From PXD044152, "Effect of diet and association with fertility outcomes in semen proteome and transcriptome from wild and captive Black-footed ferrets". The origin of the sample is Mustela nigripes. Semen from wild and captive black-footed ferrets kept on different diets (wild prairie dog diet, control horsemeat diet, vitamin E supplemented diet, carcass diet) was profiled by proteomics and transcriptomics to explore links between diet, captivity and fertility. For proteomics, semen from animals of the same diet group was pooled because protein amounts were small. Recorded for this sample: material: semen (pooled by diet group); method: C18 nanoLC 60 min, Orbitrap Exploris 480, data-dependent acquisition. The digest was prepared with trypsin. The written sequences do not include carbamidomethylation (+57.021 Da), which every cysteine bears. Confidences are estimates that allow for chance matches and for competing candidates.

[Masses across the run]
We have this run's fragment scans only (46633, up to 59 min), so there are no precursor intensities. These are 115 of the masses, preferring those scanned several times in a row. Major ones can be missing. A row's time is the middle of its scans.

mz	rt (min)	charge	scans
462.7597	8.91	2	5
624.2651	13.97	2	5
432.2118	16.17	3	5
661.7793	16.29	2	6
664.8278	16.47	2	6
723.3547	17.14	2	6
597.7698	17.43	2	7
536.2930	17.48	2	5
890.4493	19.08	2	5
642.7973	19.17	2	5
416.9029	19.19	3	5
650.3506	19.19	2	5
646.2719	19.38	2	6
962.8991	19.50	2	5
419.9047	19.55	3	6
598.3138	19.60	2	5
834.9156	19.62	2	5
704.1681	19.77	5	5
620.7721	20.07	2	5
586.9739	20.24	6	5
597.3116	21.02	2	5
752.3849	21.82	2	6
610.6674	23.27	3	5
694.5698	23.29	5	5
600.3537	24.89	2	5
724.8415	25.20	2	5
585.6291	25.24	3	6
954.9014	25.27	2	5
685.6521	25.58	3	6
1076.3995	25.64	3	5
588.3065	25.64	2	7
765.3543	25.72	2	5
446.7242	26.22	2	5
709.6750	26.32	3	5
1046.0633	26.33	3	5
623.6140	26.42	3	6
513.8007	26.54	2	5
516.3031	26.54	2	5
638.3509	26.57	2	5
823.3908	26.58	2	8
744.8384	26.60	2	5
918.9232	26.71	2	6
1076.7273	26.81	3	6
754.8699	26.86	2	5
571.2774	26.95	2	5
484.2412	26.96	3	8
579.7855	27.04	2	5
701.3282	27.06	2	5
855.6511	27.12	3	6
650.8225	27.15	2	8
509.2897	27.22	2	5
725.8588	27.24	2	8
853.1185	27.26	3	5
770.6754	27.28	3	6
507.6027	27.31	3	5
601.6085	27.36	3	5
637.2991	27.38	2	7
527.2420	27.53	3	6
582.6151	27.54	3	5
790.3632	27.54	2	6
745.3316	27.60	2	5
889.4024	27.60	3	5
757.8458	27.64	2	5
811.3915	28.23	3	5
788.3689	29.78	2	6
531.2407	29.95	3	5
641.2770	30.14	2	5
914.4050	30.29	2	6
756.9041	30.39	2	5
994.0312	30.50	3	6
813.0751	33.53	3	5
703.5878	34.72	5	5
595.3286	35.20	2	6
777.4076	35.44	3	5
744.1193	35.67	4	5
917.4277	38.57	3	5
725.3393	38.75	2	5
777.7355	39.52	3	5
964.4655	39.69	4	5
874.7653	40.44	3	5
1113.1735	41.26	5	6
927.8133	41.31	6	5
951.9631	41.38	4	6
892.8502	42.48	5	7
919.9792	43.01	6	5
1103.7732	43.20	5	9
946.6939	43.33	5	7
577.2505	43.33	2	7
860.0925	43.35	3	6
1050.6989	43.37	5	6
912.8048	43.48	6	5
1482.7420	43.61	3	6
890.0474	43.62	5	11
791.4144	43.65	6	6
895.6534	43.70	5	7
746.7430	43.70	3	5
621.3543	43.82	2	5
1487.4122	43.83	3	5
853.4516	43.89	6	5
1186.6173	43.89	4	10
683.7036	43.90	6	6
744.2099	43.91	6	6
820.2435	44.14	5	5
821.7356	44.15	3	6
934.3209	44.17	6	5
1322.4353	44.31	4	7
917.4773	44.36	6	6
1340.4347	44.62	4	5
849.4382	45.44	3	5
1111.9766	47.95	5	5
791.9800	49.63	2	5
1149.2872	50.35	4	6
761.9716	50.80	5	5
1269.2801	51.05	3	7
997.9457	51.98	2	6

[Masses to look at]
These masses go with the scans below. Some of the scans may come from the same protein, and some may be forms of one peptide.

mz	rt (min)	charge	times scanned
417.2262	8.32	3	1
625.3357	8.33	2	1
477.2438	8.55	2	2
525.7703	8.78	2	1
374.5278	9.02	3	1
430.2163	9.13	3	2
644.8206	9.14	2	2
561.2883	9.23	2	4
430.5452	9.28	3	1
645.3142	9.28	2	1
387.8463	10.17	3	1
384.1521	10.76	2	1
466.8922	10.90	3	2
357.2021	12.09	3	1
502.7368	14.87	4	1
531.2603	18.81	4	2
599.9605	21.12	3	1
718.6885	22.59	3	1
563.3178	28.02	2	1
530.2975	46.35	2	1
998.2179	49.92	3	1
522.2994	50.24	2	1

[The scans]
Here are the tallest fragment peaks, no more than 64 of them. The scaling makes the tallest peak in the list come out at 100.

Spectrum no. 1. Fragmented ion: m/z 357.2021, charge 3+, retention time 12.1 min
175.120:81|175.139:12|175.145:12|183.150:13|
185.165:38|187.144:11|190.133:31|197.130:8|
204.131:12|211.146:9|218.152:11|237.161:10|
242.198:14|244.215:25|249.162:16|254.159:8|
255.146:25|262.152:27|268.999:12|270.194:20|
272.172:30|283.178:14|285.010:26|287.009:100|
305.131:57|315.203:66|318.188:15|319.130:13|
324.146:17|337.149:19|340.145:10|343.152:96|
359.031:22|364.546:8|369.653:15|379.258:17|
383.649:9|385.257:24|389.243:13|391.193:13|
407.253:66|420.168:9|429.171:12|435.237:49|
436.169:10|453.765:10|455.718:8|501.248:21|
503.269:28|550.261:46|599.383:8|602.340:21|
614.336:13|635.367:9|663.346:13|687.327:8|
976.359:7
Interpreted peaks: {"y1": 175.120, "b3++": 204.131, "a2": 242.198, "y2-NH3": 255.146, "b2": 270.194, "y2": 272.172, "b5++": 318.188, "a3": 379.258, "b3-H2O": 389.243, "b3": 407.253, "y3": 435.237, "y4": 550.261, "b5": 635.367, "y5": 663.346}
Shortlist:
- RLHIDYPR [0.99]
Source protein: Probable inactive ribonuclease-like protein 13 (RNASE13, A0A8U0MX74, Mustela putorius)

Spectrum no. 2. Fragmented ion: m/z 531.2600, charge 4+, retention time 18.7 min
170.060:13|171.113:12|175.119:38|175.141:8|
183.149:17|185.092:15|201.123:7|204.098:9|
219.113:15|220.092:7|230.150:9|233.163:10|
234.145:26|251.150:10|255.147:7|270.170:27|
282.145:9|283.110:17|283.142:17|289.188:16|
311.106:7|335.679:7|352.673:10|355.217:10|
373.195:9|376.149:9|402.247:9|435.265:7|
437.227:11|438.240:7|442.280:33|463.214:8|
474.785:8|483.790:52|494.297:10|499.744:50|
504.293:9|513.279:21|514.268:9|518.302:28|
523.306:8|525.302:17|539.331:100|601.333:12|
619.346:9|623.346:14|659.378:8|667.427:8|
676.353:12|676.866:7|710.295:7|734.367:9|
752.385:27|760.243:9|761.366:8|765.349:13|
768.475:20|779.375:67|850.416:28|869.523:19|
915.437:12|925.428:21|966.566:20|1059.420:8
Interpreted peaks: {"y1": 175.119, "y5++": 270.170, "y10+++": 355.217, "y8++": 435.265, "b3": 437.227, "y4": 442.280, "y9-H2O++": 474.785, "y9++": 483.790, "y10-H2O++": 523.306, "int. PPTTK": 525.302, "y5": 539.331, "y6": 667.427, "b5-H2O": 710.295, "y7": 768.475, "y8": 869.523, "y9": 966.566, "b8": 1059.420}
Shortlist:
- WLHCMTDDPPTTKPPVAR [0.99]
Source protein: NADH dehydrogenase [ubiquinone] 1 alpha subcomplex subunit 12 (NDUFA12, M3Y7J0, Mustela putorius)

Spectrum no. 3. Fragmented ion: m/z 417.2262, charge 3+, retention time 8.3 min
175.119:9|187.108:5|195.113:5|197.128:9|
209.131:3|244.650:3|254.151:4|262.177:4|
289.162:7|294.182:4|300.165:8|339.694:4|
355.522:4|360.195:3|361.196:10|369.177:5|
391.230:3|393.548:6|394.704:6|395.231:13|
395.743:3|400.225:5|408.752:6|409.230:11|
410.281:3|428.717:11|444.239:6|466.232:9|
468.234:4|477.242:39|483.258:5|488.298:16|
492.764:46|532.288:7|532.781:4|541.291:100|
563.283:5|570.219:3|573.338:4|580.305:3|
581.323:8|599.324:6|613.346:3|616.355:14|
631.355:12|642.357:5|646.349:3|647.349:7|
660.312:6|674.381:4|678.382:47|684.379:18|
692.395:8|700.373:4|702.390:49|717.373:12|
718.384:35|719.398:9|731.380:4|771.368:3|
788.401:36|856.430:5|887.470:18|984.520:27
Interpreted peaks: {"int. PP": 195.113, "int. PV": 197.128, "y4++": 209.131, "y5++": 244.650, "int. PVG": 254.151, "int. PPV": 294.182, "y6-NH3++": 300.165, "y11+++": 361.196, "int. PVGD": 369.177, "y12+++": 393.548, "y8++": 394.704, "y9++": 444.239, "int. PPVGD": 466.232, "y5": 488.298, "y10++": 492.764, "y11-H2O++": 532.288, "y11-NH3++": 532.781, "y11++": 541.291, "int. PPPVGD": 563.283, "y6-NH3": 599.324, "y6": 616.355, "y7": 731.380, "y8-NH3": 771.368, "y8": 788.401, "y9": 887.470, "y10": 984.520}
Shortlist:
- APPPVGDQAGGRK [0.99]
Source protein: Double-headed protease inhibitor, submandibular gland (LOC101672856, A0A8U0SRW8, Mustela putorius)

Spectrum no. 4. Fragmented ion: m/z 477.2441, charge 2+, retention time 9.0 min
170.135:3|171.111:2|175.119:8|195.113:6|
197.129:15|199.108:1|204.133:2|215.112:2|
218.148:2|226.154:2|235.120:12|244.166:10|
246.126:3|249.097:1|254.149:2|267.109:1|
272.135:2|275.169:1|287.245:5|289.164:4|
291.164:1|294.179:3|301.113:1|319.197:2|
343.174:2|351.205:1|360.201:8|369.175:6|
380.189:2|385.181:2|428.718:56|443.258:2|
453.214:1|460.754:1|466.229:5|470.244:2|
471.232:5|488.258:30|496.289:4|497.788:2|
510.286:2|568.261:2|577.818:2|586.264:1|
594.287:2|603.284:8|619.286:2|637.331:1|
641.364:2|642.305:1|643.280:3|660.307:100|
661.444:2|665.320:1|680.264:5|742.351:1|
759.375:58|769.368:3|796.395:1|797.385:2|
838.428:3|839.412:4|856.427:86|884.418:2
Interpreted peaks: {"y1": 175.119, "b2": 195.113, "int. PV": 197.129, "y2-NH3": 215.112, "int. PVG": 254.149, "y3-NH3": 272.135, "y3": 289.164, "b3": 294.179, "int. GDQ": 301.113, "y4-NH3": 343.174, "b4": 351.205, "y4": 360.201, "int. PVGD": 369.175, "y8++": 380.189, "y9++": 428.718, "b5": 466.229, "y5-NH3": 471.232, "y5": 488.258, "y6-NH3": 586.264, "b6": 594.287, "y6": 603.284, "a7": 637.331, "y7-NH3": 643.280, "y7": 660.307, "b7": 665.320, "y8-NH3": 742.351, "y8": 759.375, "y9": 856.427}
Shortlist:
- PPVGDQAGGR [0.99]
Source protein: Double-headed protease inhibitor, submandibular gland (LOC101672856, A0A8U0SRW8, Mustela putorius)

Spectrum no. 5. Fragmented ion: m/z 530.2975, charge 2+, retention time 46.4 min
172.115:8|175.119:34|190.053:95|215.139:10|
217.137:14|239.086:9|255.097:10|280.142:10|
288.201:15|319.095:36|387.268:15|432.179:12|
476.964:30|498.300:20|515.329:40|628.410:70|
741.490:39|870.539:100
Interpreted peaks: {"y1": 175.119, "b1": 190.053, "b2-CH4SO": 255.097, "y2": 288.201, "b2": 319.095, "y3": 387.268, "b3": 432.179, "y4-NH3": 498.300, "y4": 515.329, "y5": 628.410, "y6": 741.490, "y7": 870.539}
Shortlist:
- (+42.01)-M(+15.99)ELLQVLR [0.99]
Source protein: NADH dehydrogenase [ubiquinone] 1 alpha subcomplex subunit 12 (NDUFA12, M3Y7J0, Mustela putorius)

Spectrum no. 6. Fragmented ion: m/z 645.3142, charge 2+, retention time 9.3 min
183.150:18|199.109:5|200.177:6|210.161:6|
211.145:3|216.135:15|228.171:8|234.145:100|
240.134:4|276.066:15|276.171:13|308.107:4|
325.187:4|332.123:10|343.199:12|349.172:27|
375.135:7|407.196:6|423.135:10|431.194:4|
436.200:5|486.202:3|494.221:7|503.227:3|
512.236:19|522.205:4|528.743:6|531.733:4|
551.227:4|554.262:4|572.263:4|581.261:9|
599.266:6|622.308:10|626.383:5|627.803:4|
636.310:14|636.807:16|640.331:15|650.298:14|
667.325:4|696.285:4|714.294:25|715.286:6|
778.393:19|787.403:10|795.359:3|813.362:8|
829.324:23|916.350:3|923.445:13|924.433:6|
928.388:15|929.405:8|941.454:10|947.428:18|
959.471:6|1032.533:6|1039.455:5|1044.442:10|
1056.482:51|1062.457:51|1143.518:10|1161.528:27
Interpreted peaks: {"a2": 200.177, "b2-H2O": 210.161, "b2-NH3": 211.145, "y2-H2O": 216.135, "b2": 228.171, "y2": 234.145, "int. DC": 276.066, "int. FK": 276.171, "int. CF": 308.107, "b3-H2O": 325.187, "b3": 343.199, "y3": 349.172, "int. VDC": 375.135, "int. KYN(+0.98)": 407.196, "int. DCF": 423.135, "int. CFK": 436.200, "b4-NH3": 486.202, "y4-H2O": 494.221, "b4": 503.227, "y4": 512.236, "int. VDCF": 522.205, "b8++": 528.743, "y8++": 531.733, "int. DCFK": 551.227, "int. FKYN(+0.98)": 554.262, "b9++": 572.263, "int. CFKY": 599.266, "precursor-H2O++": 636.310, "precursor-NH3++": 636.807, "y5": 640.331, "b5": 650.298, "b6": 778.393, "y6": 787.403, "b7-H2O": 923.445, "b7-NH3": 924.433, "b7": 941.454, "y7": 947.428, "b8-NH3": 1039.455, "y8-H2O": 1044.442, "b8": 1056.482, "y8": 1062.457, "b9": 1143.518, "y9": 1161.528}
Shortlist:
- KVDCFKYN(+0.98)SK [0.99]
Source protein: Double-headed protease inhibitor, submandibular gland (LOC101672856, A0A8U0SRW8, Mustela putorius)

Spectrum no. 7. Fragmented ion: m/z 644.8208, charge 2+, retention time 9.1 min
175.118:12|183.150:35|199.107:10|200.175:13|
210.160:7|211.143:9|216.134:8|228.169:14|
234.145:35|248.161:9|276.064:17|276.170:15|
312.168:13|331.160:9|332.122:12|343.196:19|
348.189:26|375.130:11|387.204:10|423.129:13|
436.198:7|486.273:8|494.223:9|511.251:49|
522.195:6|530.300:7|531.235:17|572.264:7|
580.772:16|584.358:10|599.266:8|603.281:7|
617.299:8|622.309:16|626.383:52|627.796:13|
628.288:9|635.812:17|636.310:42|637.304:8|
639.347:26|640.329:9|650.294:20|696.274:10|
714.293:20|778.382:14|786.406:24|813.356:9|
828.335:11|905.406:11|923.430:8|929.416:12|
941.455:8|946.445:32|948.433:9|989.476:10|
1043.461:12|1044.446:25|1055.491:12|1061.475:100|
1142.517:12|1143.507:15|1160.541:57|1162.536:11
Relative to scan 6, this peptide measures about 0.99 Da lighter. Shared peaks include that scan's b2, b3, b5, b6, b7 and y2. Moved by the same mass: scan 6's b8 to 1055.491, b9 to 1142.517, y3 to 348.189, y4 to 511.251, y5 to 639.347.
Interpreted peaks: {"a2": 200.175, "b2-H2O": 210.160, "b2-NH3": 211.143, "y2-H2O": 216.134, "b2": 228.169, "y2": 234.145, "int. DC": 276.064, "int. FK": 276.170, "y3-NH3": 331.160, "b3": 343.196, "y3": 348.189, "int. VDC": 375.130, "int. DCF": 423.129, "int. CFK": 436.198, "y4-NH3": 494.223, "y4": 511.251, "y8++": 531.235, "y9-NH3++": 572.264, "y9++": 580.772, "int. CFKY": 599.266, "y5-NH3": 622.309, "precursor-H2O++": 635.812, "precursor-NH3++": 636.310, "y5": 639.347, "b5": 650.294, "b6": 778.382, "y6": 786.406, "b7-H2O": 923.430, "y7-NH3": 929.416, "b7": 941.455, "y7": 946.445, "y8-H2O": 1043.461, "y8-NH3": 1044.446, "b8": 1055.491, "y8": 1061.475, "b9": 1142.517, "y9-NH3": 1143.507, "y9": 1160.541}
Shortlist:
- KVDCFKYNSK [0.99]
Source protein: Double-headed protease inhibitor, submandibular gland (LOC101672856, A0A8U0SRW8, Mustela putorius)

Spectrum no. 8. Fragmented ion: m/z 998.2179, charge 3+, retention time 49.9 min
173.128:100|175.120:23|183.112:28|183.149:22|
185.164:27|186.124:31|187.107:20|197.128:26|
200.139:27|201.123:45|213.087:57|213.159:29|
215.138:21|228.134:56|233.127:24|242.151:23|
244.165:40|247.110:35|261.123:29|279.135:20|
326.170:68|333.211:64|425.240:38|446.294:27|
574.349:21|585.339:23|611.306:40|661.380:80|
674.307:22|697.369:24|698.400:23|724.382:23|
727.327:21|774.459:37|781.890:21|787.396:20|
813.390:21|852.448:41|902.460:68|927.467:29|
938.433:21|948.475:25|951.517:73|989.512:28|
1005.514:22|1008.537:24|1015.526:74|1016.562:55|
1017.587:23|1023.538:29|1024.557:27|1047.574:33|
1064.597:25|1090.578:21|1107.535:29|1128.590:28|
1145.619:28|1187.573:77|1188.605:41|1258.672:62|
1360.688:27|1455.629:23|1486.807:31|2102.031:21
Interpreted peaks: {"a2": 173.128, "b2-H2O": 183.112, "b2": 201.123, "y4-NH3++": 215.138, "int. IPD": 326.170, "y3": 333.211, "y4": 446.294, "y5": 574.349, "y6": 661.380, "y7": 774.459, "y9": 1016.562, "y11": 1258.672}
Shortlist:
- SIPDIVGELQVIELNLNQNQISQISVK isolated at M+1 [0.85]
Source protein: Leucine-rich repeat-containing protein 57 (G9K8S8, Mustela putorius)

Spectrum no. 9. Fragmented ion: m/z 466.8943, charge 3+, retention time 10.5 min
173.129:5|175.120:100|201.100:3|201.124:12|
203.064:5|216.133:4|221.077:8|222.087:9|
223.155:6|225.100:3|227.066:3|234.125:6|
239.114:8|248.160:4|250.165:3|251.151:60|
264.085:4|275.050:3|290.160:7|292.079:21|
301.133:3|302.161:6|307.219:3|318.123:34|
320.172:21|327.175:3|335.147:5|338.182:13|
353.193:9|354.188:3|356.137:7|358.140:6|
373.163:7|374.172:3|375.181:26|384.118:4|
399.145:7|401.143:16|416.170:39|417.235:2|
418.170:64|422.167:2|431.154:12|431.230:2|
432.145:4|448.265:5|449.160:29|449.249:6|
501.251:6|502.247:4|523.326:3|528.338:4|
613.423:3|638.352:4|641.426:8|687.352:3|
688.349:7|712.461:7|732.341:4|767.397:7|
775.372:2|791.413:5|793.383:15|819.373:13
Interpreted peaks: -
Shortlist: none found

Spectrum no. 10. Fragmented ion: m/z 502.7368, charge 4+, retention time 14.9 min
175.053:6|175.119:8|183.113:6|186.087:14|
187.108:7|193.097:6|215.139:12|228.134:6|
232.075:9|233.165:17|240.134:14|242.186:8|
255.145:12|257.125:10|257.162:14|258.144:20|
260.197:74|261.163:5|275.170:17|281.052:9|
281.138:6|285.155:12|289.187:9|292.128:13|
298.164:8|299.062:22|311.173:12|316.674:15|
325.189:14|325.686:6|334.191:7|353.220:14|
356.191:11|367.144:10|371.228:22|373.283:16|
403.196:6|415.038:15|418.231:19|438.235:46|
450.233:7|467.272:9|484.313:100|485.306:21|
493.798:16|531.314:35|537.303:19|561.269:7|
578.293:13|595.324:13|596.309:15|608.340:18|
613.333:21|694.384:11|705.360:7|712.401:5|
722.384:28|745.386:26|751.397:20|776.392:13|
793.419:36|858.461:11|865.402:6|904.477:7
Interpreted peaks: {"y1": 175.119, "a2": 187.108, "y2-NH3": 255.145, "y8": 865.402}
Shortlist:
- VDCFKYNSKGSAFACPR isolated at M+1 [0.30]
Source protein: Double-headed protease inhibitor, submandibular gland (LOC101672856, A0A8U0SRW8, Mustela putorius), if the peptide is right

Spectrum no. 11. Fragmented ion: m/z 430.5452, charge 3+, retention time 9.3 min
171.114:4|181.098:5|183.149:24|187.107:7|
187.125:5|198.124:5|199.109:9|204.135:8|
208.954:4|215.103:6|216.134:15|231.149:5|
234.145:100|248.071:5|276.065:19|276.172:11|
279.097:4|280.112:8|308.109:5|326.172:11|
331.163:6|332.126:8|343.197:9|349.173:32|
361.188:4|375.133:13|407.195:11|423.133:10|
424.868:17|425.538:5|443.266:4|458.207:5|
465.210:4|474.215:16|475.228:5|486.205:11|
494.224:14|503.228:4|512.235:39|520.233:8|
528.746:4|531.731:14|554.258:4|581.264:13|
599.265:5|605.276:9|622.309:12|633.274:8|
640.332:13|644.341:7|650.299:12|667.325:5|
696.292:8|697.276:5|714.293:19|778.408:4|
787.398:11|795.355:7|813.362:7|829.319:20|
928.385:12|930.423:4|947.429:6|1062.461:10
Same neutral mass as scan 6, in a different charge state and at about the same time. Shared peaks include that scan's y2, y3, y4, y5, y6, y7, y8 and y8++.
Interpreted peaks: {"int. VD-CO": 187.107, "int. VD": 215.103, "y2-H2O": 216.134, "y2": 234.145, "int. DC-CO": 248.071, "int. DC": 276.065, "int. FK": 276.172, "int. YN(+0.98)": 279.097, "int. CF-CO": 280.112, "int. CF": 308.109, "b3-NH3": 326.172, "y3-H2O": 331.163, "b3": 343.197, "y3": 349.173, "int. VDC": 375.133, "int. KYN(+0.98)": 407.195, "int. DCF": 423.133, "precursor-NH3+++": 424.868, "y7-H2O++": 465.210, "y7++": 474.215, "b4-NH3": 486.205, "y4-H2O": 494.224, "b4": 503.228, "y4": 512.235, "b8-NH3++": 520.233, "b8++": 528.746, "y8++": 531.731, "int. FKYN(+0.98)": 554.258, "y9++": 581.264, "int. CFKY": 599.265, "y5-H2O": 622.309, "b5-NH3": 633.274, "y5": 640.332, "b5": 650.299, "y6": 787.398, "y7": 947.429, "y8": 1062.461}
Shortlist:
- KVDCFKYN(+0.98)SK [0.99]
Source protein: Double-headed protease inhibitor, submandibular gland (LOC101672856, A0A8U0SRW8, Mustela putorius)

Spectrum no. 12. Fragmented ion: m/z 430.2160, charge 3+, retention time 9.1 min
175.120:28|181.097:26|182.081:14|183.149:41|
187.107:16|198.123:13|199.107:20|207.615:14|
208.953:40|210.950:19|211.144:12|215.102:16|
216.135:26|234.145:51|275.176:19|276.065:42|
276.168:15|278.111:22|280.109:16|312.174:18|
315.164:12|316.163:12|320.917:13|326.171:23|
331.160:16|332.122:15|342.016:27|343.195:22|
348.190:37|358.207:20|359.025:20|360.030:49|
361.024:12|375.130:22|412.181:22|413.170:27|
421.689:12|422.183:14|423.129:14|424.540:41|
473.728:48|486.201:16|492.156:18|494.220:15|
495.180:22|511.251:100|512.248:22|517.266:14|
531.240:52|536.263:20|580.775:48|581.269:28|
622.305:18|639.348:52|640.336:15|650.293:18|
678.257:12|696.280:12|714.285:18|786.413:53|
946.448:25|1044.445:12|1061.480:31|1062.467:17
Same neutral mass as scan 7, at another charge and at about the same time. Recurring here: scan 7's y3, y4, y5, y6, y7, y8, y8++ and y9++.
Interpreted peaks: {"int. VD-CO": 187.107, "b2-NH3": 211.144, "int. VD": 215.102, "y2-H2O": 216.135, "y2": 234.145, "int. DC": 276.065, "b3-NH3": 326.171, "y3-NH3": 331.160, "b3": 343.195, "y3": 348.190, "precursor-NH3+++": 424.540, "y7++": 473.728, "b4-NH3": 486.201, "y4-NH3": 494.220, "y4": 511.251, "y8++": 531.240, "y9++": 580.775, "a5": 622.305, "y5": 639.348, "b5": 650.293, "y6": 786.413, "y7": 946.448, "y8-NH3": 1044.445, "y8": 1061.480}
Shortlist:
- KVDCFKYNSK [0.99]
Source protein: Double-headed protease inhibitor, submandibular gland (LOC101672856, A0A8U0SRW8, Mustela putorius)

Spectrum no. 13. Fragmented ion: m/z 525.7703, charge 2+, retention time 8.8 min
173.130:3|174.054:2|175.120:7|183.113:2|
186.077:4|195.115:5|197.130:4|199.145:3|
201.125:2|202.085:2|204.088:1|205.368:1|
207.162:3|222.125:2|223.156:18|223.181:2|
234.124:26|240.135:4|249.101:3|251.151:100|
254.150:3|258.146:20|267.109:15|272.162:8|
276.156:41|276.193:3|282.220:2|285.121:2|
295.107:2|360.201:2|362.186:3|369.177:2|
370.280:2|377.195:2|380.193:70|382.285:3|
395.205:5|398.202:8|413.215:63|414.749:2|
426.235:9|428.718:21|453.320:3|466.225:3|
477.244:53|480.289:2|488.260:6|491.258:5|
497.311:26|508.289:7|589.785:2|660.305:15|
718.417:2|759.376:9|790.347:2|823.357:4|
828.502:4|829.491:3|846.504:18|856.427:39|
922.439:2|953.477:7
Against scan 4, this peptide measures about 97.05 Da heavier. The peaks in common include that scan's y1, y4, y5, y7, y8, y8++, y9 and y9++.
Interpreted peaks: {"y1": 175.120, "b2": 195.115, "int. PVG": 254.150, "y4": 360.201, "int. PVGD": 369.177, "y8++": 380.193, "y9++": 428.718, "y10++": 477.244, "y5": 488.260, "y7": 660.305, "y8": 759.376, "y9": 856.427, "y10": 953.477}
Shortlist:
- PPPVGDQAGGR [0.99]
Source protein: Double-headed protease inhibitor, submandibular gland (LOC101672856, A0A8U0SRW8, Mustela putorius)

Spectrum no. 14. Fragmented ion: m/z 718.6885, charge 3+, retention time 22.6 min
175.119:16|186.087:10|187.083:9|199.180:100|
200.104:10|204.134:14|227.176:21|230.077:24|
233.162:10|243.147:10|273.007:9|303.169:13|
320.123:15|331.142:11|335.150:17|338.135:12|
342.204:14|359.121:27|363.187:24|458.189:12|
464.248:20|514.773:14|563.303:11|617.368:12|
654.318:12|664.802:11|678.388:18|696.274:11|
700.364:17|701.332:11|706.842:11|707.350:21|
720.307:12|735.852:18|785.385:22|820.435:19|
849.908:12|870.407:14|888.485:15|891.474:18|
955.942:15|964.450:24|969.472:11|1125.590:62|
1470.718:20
Interpreted peaks: {"int. NA": 186.087, "a2": 199.180, "b2": 227.176, "int. DN": 230.077, "b3": 342.204, "int. DNE": 359.121, "y3": 363.187, "int. DNEV": 458.189, "y10++": 514.773, "y5": 563.303, "y7": 707.350, "y14++": 735.852, "y15++": 785.385, "y8": 820.435, "y16++": 849.908, "y9": 891.474, "y18-NH3++": 955.942, "y18++": 964.450, "y11": 1125.590, "y14": 1470.718}
Shortlist:
- IIDNEVCNAPHALSGTVTDK [0.99]
Source protein: Transmembrane protease serine (LOC101674175, A0A8U0T080, Mustela putorius)

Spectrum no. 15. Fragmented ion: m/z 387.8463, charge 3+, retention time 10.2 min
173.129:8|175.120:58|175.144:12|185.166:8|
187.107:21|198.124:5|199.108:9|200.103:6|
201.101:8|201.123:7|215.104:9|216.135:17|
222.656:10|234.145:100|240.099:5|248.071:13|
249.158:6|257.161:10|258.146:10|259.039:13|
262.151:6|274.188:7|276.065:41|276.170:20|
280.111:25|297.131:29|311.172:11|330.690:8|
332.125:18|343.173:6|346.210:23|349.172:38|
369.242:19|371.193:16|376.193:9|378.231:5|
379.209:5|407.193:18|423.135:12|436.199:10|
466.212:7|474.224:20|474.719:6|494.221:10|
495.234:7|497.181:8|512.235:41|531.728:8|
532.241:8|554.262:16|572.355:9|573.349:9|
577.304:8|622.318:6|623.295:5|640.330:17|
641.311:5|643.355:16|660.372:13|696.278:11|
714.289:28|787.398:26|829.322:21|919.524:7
Compared with scan 11, this peptide measures about 128.10 Da lighter. The peaks in common include that scan's y2, y3, y4, y5, y6 and y8++. Moved by the same mass: scan 11's b3 to 215.104 (b2 here).
Interpreted peaks: {"a2": 187.107, "b2": 215.104, "y2-H2O": 216.135, "y2": 234.145, "y3": 349.172, "int. KYN(+0.98)": 407.193, "int. DCF": 423.135, "int. CFK": 436.199, "y4-H2O": 494.221, "y4": 512.235, "y8++": 531.728, "int. FKYN(+0.98)": 554.262, "y5-H2O": 622.318, "y5": 640.330, "y6": 787.398}
Shortlist:
- VDCFKYN(+0.98)SK [0.99]
Source protein: Double-headed protease inhibitor, submandibular gland (LOC101672856, A0A8U0SRW8, Mustela putorius)

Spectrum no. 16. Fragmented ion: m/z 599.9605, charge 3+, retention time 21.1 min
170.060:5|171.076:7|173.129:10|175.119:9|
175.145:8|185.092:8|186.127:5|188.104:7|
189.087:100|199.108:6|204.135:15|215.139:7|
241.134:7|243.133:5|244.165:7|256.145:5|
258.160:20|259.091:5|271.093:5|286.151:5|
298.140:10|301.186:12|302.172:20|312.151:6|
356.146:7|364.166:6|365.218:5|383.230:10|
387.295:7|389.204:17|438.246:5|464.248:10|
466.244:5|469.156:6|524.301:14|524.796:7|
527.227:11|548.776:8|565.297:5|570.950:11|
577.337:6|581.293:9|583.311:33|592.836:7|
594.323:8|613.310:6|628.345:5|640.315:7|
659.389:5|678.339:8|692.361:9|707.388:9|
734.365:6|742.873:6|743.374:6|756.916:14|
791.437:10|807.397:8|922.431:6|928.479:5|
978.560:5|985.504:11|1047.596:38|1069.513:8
Interpreted peaks: {"b2": 185.092, "y2": 244.165, "y3": 301.186, "y4": 464.248, "y10-NH3++": 548.776, "y15+++": 570.950, "y5": 577.337, "y12++": 678.339, "y6": 692.361, "y13-NH3++": 734.365, "y13++": 742.873, "y13++ 13C": 743.374, "y7": 791.437, "y14++": 807.397, "y8": 928.479, "y9": 985.504}
Shortlist:
- SPEELEQGHVDIYGPK [0.99]
Source protein: Phospholipase A2 (PLA2G4E, A0A8U0RFV2, Mustela putorius)

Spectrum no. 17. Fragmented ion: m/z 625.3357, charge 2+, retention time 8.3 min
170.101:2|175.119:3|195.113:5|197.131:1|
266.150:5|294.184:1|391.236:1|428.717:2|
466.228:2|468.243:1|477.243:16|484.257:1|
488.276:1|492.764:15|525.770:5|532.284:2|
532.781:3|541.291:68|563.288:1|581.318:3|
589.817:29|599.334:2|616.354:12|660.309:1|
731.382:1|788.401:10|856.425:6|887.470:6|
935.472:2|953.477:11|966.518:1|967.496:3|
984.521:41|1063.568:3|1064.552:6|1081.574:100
The same neutral mass as scan 3, at another charge and at about the same time. Shared peaks include that scan's y6, y7, y8, y9, y10, y10++ and y11++.
Interpreted peaks: {"int. PP": 195.113, "b3": 266.150, "int. PPV": 294.184, "int. PPPV": 391.236, "int. PPVGD": 466.228, "y10-NH3++": 484.257, "y10++": 492.764, "y11-H2O++": 532.284, "y11-NH3++": 532.781, "y11++": 541.291, "y12++": 589.817, "y6": 616.354, "y7": 731.382, "y8": 788.401, "y9": 887.470, "y10-H2O": 966.518, "y10-NH3": 967.496, "y10": 984.521, "y11-H2O": 1063.568, "y11-NH3": 1064.552, "y11": 1081.574}
Shortlist:
- APPPVGDQAGGRK [0.99]
Source protein: Double-headed protease inhibitor, submandibular gland (LOC101672856, A0A8U0SRW8, Mustela putorius)

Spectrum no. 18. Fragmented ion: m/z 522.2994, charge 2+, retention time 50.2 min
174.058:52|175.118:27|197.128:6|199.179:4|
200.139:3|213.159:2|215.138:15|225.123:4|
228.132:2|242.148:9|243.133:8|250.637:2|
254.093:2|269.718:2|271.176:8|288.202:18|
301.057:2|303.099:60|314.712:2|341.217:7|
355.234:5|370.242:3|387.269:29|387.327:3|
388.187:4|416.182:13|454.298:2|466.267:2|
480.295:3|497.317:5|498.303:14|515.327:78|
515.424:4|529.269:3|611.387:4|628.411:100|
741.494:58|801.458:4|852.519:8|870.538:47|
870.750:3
Against scan 5, the neutral mass is about 16.00 Da lighter. The peaks in common include that scan's y1, y2, y3, y4, y5, y6 and y7. Shifted by that mass: that scan's b1 to 174.058, b2 to 303.099, b3 to 416.182.
Interpreted peaks: {"b1": 174.058, "y1": 175.118, "int. QV-CO": 200.139, "int. VL": 213.159, "int. EL-CO": 215.138, "int. EL-H2O": 225.123, "int. QV": 228.132, "int. LQ": 242.148, "int. EL": 243.133, "y2-NH3": 271.176, "y2": 288.202, "b2": 303.099, "y5++": 314.712, "int. LQV": 341.217, "int. LLQ": 355.234, "y3-NH3": 370.242, "y3": 387.269, "a3": 388.187, "b3": 416.182, "int. LLQV": 454.298, "y4-H2O": 497.317, "y4-NH3": 498.303, "y4": 515.327, "b4": 529.269, "y5-NH3": 611.387, "y5": 628.411, "y6": 741.494, "y7-H2O": 852.519, "y7": 870.538}
Shortlist:
- (+42.01)-MELLQVLR [0.99]
Source protein: NADH dehydrogenase [ubiquinone] 1 alpha subcomplex subunit 12 (NDUFA12, M3Y7J0, Mustela putorius)

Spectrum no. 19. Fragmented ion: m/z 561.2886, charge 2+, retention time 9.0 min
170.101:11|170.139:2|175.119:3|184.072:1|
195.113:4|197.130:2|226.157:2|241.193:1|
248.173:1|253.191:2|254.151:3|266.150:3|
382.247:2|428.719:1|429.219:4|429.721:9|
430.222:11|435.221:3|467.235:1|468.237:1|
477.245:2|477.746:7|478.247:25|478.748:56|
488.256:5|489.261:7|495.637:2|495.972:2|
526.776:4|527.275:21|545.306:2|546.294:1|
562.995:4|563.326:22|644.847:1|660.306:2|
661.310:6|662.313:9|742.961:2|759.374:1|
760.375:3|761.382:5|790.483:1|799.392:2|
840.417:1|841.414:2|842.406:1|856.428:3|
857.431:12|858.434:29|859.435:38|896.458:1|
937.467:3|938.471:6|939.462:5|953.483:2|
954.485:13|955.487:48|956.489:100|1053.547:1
Relative to scan 13, the neutral mass is about 71.04 Da heavier. The peaks in common include that scan's y1, y5, y7, y8, y9, y9++, y10 and y10++. Moved by the same mass: that scan's b2 to 266.150 (b3 here).
Interpreted peaks: {"y1": 175.119, "b3": 266.150, "y9++": 428.719, "y10-H2O++": 468.237, "y10++": 477.245, "y5": 488.256, "y7": 660.306, "y8": 759.374, "y9": 856.428, "y10": 953.483}
Shortlist:
- APPPVGDQAGGR [0.80]
Source protein: Double-headed protease inhibitor, submandibular gland (LOC101672856, A0A8U0SRW8, Mustela putorius), if the peptide is right

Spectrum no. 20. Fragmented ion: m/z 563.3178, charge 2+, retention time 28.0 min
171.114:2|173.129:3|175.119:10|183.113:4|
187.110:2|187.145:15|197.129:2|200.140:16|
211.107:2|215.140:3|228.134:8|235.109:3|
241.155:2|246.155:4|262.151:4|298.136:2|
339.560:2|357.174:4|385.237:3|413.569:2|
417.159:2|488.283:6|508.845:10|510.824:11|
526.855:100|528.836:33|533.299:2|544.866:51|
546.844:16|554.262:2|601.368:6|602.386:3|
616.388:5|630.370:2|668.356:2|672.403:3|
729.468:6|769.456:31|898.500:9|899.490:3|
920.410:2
Interpreted peaks: {"y1": 175.119, "a2": 200.140, "b2-NH3": 211.107, "b2": 228.134, "y2": 246.155, "b3": 357.174, "y4": 488.283, "y5": 601.368, "y6": 672.403, "y7": 769.456, "y8": 898.500}
Shortlist:
- NLEPAILEAR [0.99]
Source protein: Phospholipase A2 (PLA2G4E, A0A8U0RFV2, Mustela putorius)

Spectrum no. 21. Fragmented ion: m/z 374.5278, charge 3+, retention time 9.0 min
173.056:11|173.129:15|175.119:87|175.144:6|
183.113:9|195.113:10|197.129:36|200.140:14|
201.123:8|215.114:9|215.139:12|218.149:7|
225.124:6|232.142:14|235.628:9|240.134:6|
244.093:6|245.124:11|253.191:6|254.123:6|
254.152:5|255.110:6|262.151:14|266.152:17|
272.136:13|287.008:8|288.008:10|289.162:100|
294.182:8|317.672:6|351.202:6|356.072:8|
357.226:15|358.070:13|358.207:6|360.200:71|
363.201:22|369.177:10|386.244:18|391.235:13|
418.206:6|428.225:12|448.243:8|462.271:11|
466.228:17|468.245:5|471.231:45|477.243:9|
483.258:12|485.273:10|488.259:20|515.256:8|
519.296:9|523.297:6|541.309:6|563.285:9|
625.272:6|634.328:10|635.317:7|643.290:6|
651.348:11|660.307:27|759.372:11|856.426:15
Compared with scan 13, the neutral mass is about 71.04 Da heavier. Recurring here: that scan's y1, y4, y5, y7, y8, y9 and y10++. Shifted by that mass: scan 13's b2 to 266.152 (b3 here).
Interpreted peaks: {"int. GD": 173.056, "y1": 175.119, "int. PP": 195.113, "int. PV": 197.129, "y2-NH3": 215.114, "y2": 232.142, "int. DQ": 244.093, "int. PVG": 254.152, "b3": 266.152, "y3-NH3": 272.136, "y3": 289.162, "int. PPV": 294.182, "int. PPVG": 351.202, "y4": 360.200, "b4": 363.201, "int. PVGD": 369.177, "int. PPPV": 391.235, "b5": 462.271, "int. PPVGD": 466.228, "y10-H2O++": 468.245, "y5-NH3": 471.231, "y10++": 477.243, "y5": 488.259, "b6": 519.296, "int. PPPVGD": 563.285, "b7": 634.328, "y7-NH3": 643.290, "y7": 660.307, "y8": 759.372, "y9": 856.426}
Shortlist:
- APPPVGDQAGGR [0.99]
Source protein: Double-headed protease inhibitor, submandibular gland (LOC101672856, A0A8U0SRW8, Mustela putorius)

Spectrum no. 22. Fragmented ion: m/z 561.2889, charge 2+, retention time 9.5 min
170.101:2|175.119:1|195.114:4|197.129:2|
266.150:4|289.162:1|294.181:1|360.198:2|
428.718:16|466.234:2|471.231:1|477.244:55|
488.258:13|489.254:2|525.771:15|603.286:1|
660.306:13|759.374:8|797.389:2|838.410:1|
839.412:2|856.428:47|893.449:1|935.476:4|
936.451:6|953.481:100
The same neutral mass as scan 21, in a different charge state and at about the same time. The peaks in common include scan 21's y1, y3, y4, y5, y7, y8, y9 and y10++.
Interpreted peaks: {"y1": 175.119, "int. PP": 195.114, "int. PV": 197.129, "b3": 266.150, "y3": 289.162, "int. PPV": 294.181, "y4": 360.198, "y9++": 428.718, "y5-NH3": 471.231, "y10++": 477.244, "y5": 488.258, "y11++": 525.771, "y6": 603.286, "y7": 660.306, "y8": 759.374, "y9-H2O": 838.410, "y9": 856.428, "y10-H2O": 935.476, "y10-NH3": 936.451, "y10": 953.481}
Shortlist:
- APPPVGDQAGGR [0.99]
Source protein: Double-headed protease inhibitor, submandibular gland (LOC101672856, A0A8U0SRW8, Mustela putorius)

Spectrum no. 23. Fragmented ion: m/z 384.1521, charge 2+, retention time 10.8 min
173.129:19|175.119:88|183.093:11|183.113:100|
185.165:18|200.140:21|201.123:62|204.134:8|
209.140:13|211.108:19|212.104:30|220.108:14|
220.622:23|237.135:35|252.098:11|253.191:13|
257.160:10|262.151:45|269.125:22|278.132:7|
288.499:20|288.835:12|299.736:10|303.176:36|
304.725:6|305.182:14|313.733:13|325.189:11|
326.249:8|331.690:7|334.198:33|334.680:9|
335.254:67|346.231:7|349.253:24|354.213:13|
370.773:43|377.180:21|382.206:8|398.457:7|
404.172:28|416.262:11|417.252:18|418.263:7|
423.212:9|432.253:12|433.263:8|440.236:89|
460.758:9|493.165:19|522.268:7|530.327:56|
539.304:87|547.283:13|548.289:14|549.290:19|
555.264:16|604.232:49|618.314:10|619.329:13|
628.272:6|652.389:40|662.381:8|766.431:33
Interpreted peaks: -
Shortlist: not identified

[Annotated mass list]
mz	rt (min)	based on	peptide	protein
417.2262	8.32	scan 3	APPPVGDQAGGRK	Double-headed protease inhibitor, submandibular gland (A0A8U0SRW8)
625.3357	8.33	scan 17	APPPVGDQAGGRK	Double-headed protease inhibitor, submandibular gland (A0A8U0SRW8)
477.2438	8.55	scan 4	PPVGDQAGGR	Double-headed protease inhibitor, submandibular gland (A0A8U0SRW8)
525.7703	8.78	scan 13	PPPVGDQAGGR	Double-headed protease inhibitor, submandibular gland (A0A8U0SRW8)
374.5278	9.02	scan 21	APPPVGDQAGGR	Double-headed protease inhibitor, submandibular gland (A0A8U0SRW8)
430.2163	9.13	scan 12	KVDCFKYNSK	Double-headed protease inhibitor, submandibular gland (A0A8U0SRW8)
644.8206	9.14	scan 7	KVDCFKYNSK	Double-headed protease inhibitor, submandibular gland (A0A8U0SRW8)
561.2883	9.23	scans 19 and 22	APPPVGDQAGGR	Double-headed protease inhibitor, submandibular gland (A0A8U0SRW8)
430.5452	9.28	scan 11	KVDCFKYN(+0.98)SK	Double-headed protease inhibitor, submandibular gland (A0A8U0SRW8)
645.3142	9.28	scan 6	KVDCFKYN(+0.98)SK	Double-headed protease inhibitor, submandibular gland (A0A8U0SRW8)
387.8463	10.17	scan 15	VDCFKYN(+0.98)SK	Double-headed protease inhibitor, submandibular gland (A0A8U0SRW8)
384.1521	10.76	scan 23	unknown	-
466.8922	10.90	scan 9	unknown	-
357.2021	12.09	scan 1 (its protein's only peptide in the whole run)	RLHIDYPR	RNASE13 (rests on one peptide)
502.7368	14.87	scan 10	VDCFKYNSKGSAFACPR isolated at M+1 (only a guess)	Double-headed protease inhibitor, submandibular gland (A0A8U0SRW8), if the peptide is right
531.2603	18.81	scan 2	WLHCMTDDPPTTKPPVAR	NDUFA12
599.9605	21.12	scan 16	SPEELEQGHVDIYGPK	PLA2G4E
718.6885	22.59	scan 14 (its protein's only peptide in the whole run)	IIDNEVCNAPHALSGTVTDK	Transmembrane protease serine (A0A8U0T080) (rests on one peptide)
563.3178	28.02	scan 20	NLEPAILEAR	PLA2G4E
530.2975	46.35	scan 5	(+42.01)-M(+15.99)ELLQVLR	NDUFA12
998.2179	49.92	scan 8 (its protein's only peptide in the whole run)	SIPDIVGELQVIELNLNQNQISQISVK isolated at M+1	Leucine-rich repeat-containing protein 57 (G9K8S8) (rests on one peptide)
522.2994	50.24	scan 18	(+42.01)-MELLQVLR	NDUFA12

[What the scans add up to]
- Scans 2, 5 and 18: 2 peptides of NADH dehydrogenase [ubiquinone] 1 alpha subcomplex subunit 12 (NDUFA12, M3Y7J0, Mustela putorius). These scans cover residues 47-54 and 135-152 of its 191 residues.
- Scans 3, 4, 6, 7, 11, 12, 13, 15, 17, 21 and 22: 6 peptides of Double-headed protease inhibitor, submandibular gland (LOC101672856, A0A8U0SRW8, Mustela putorius). These scans cover residues 40-61 of its 161 residues. Scans 10 and 19 may belong here too.
- Scans 16 and 20: 2 peptides of Phospholipase A2 (PLA2G4E, A0A8U0RFV2, Mustela putorius). These scans cover residues 398-407 and 767-782 of its 835 residues.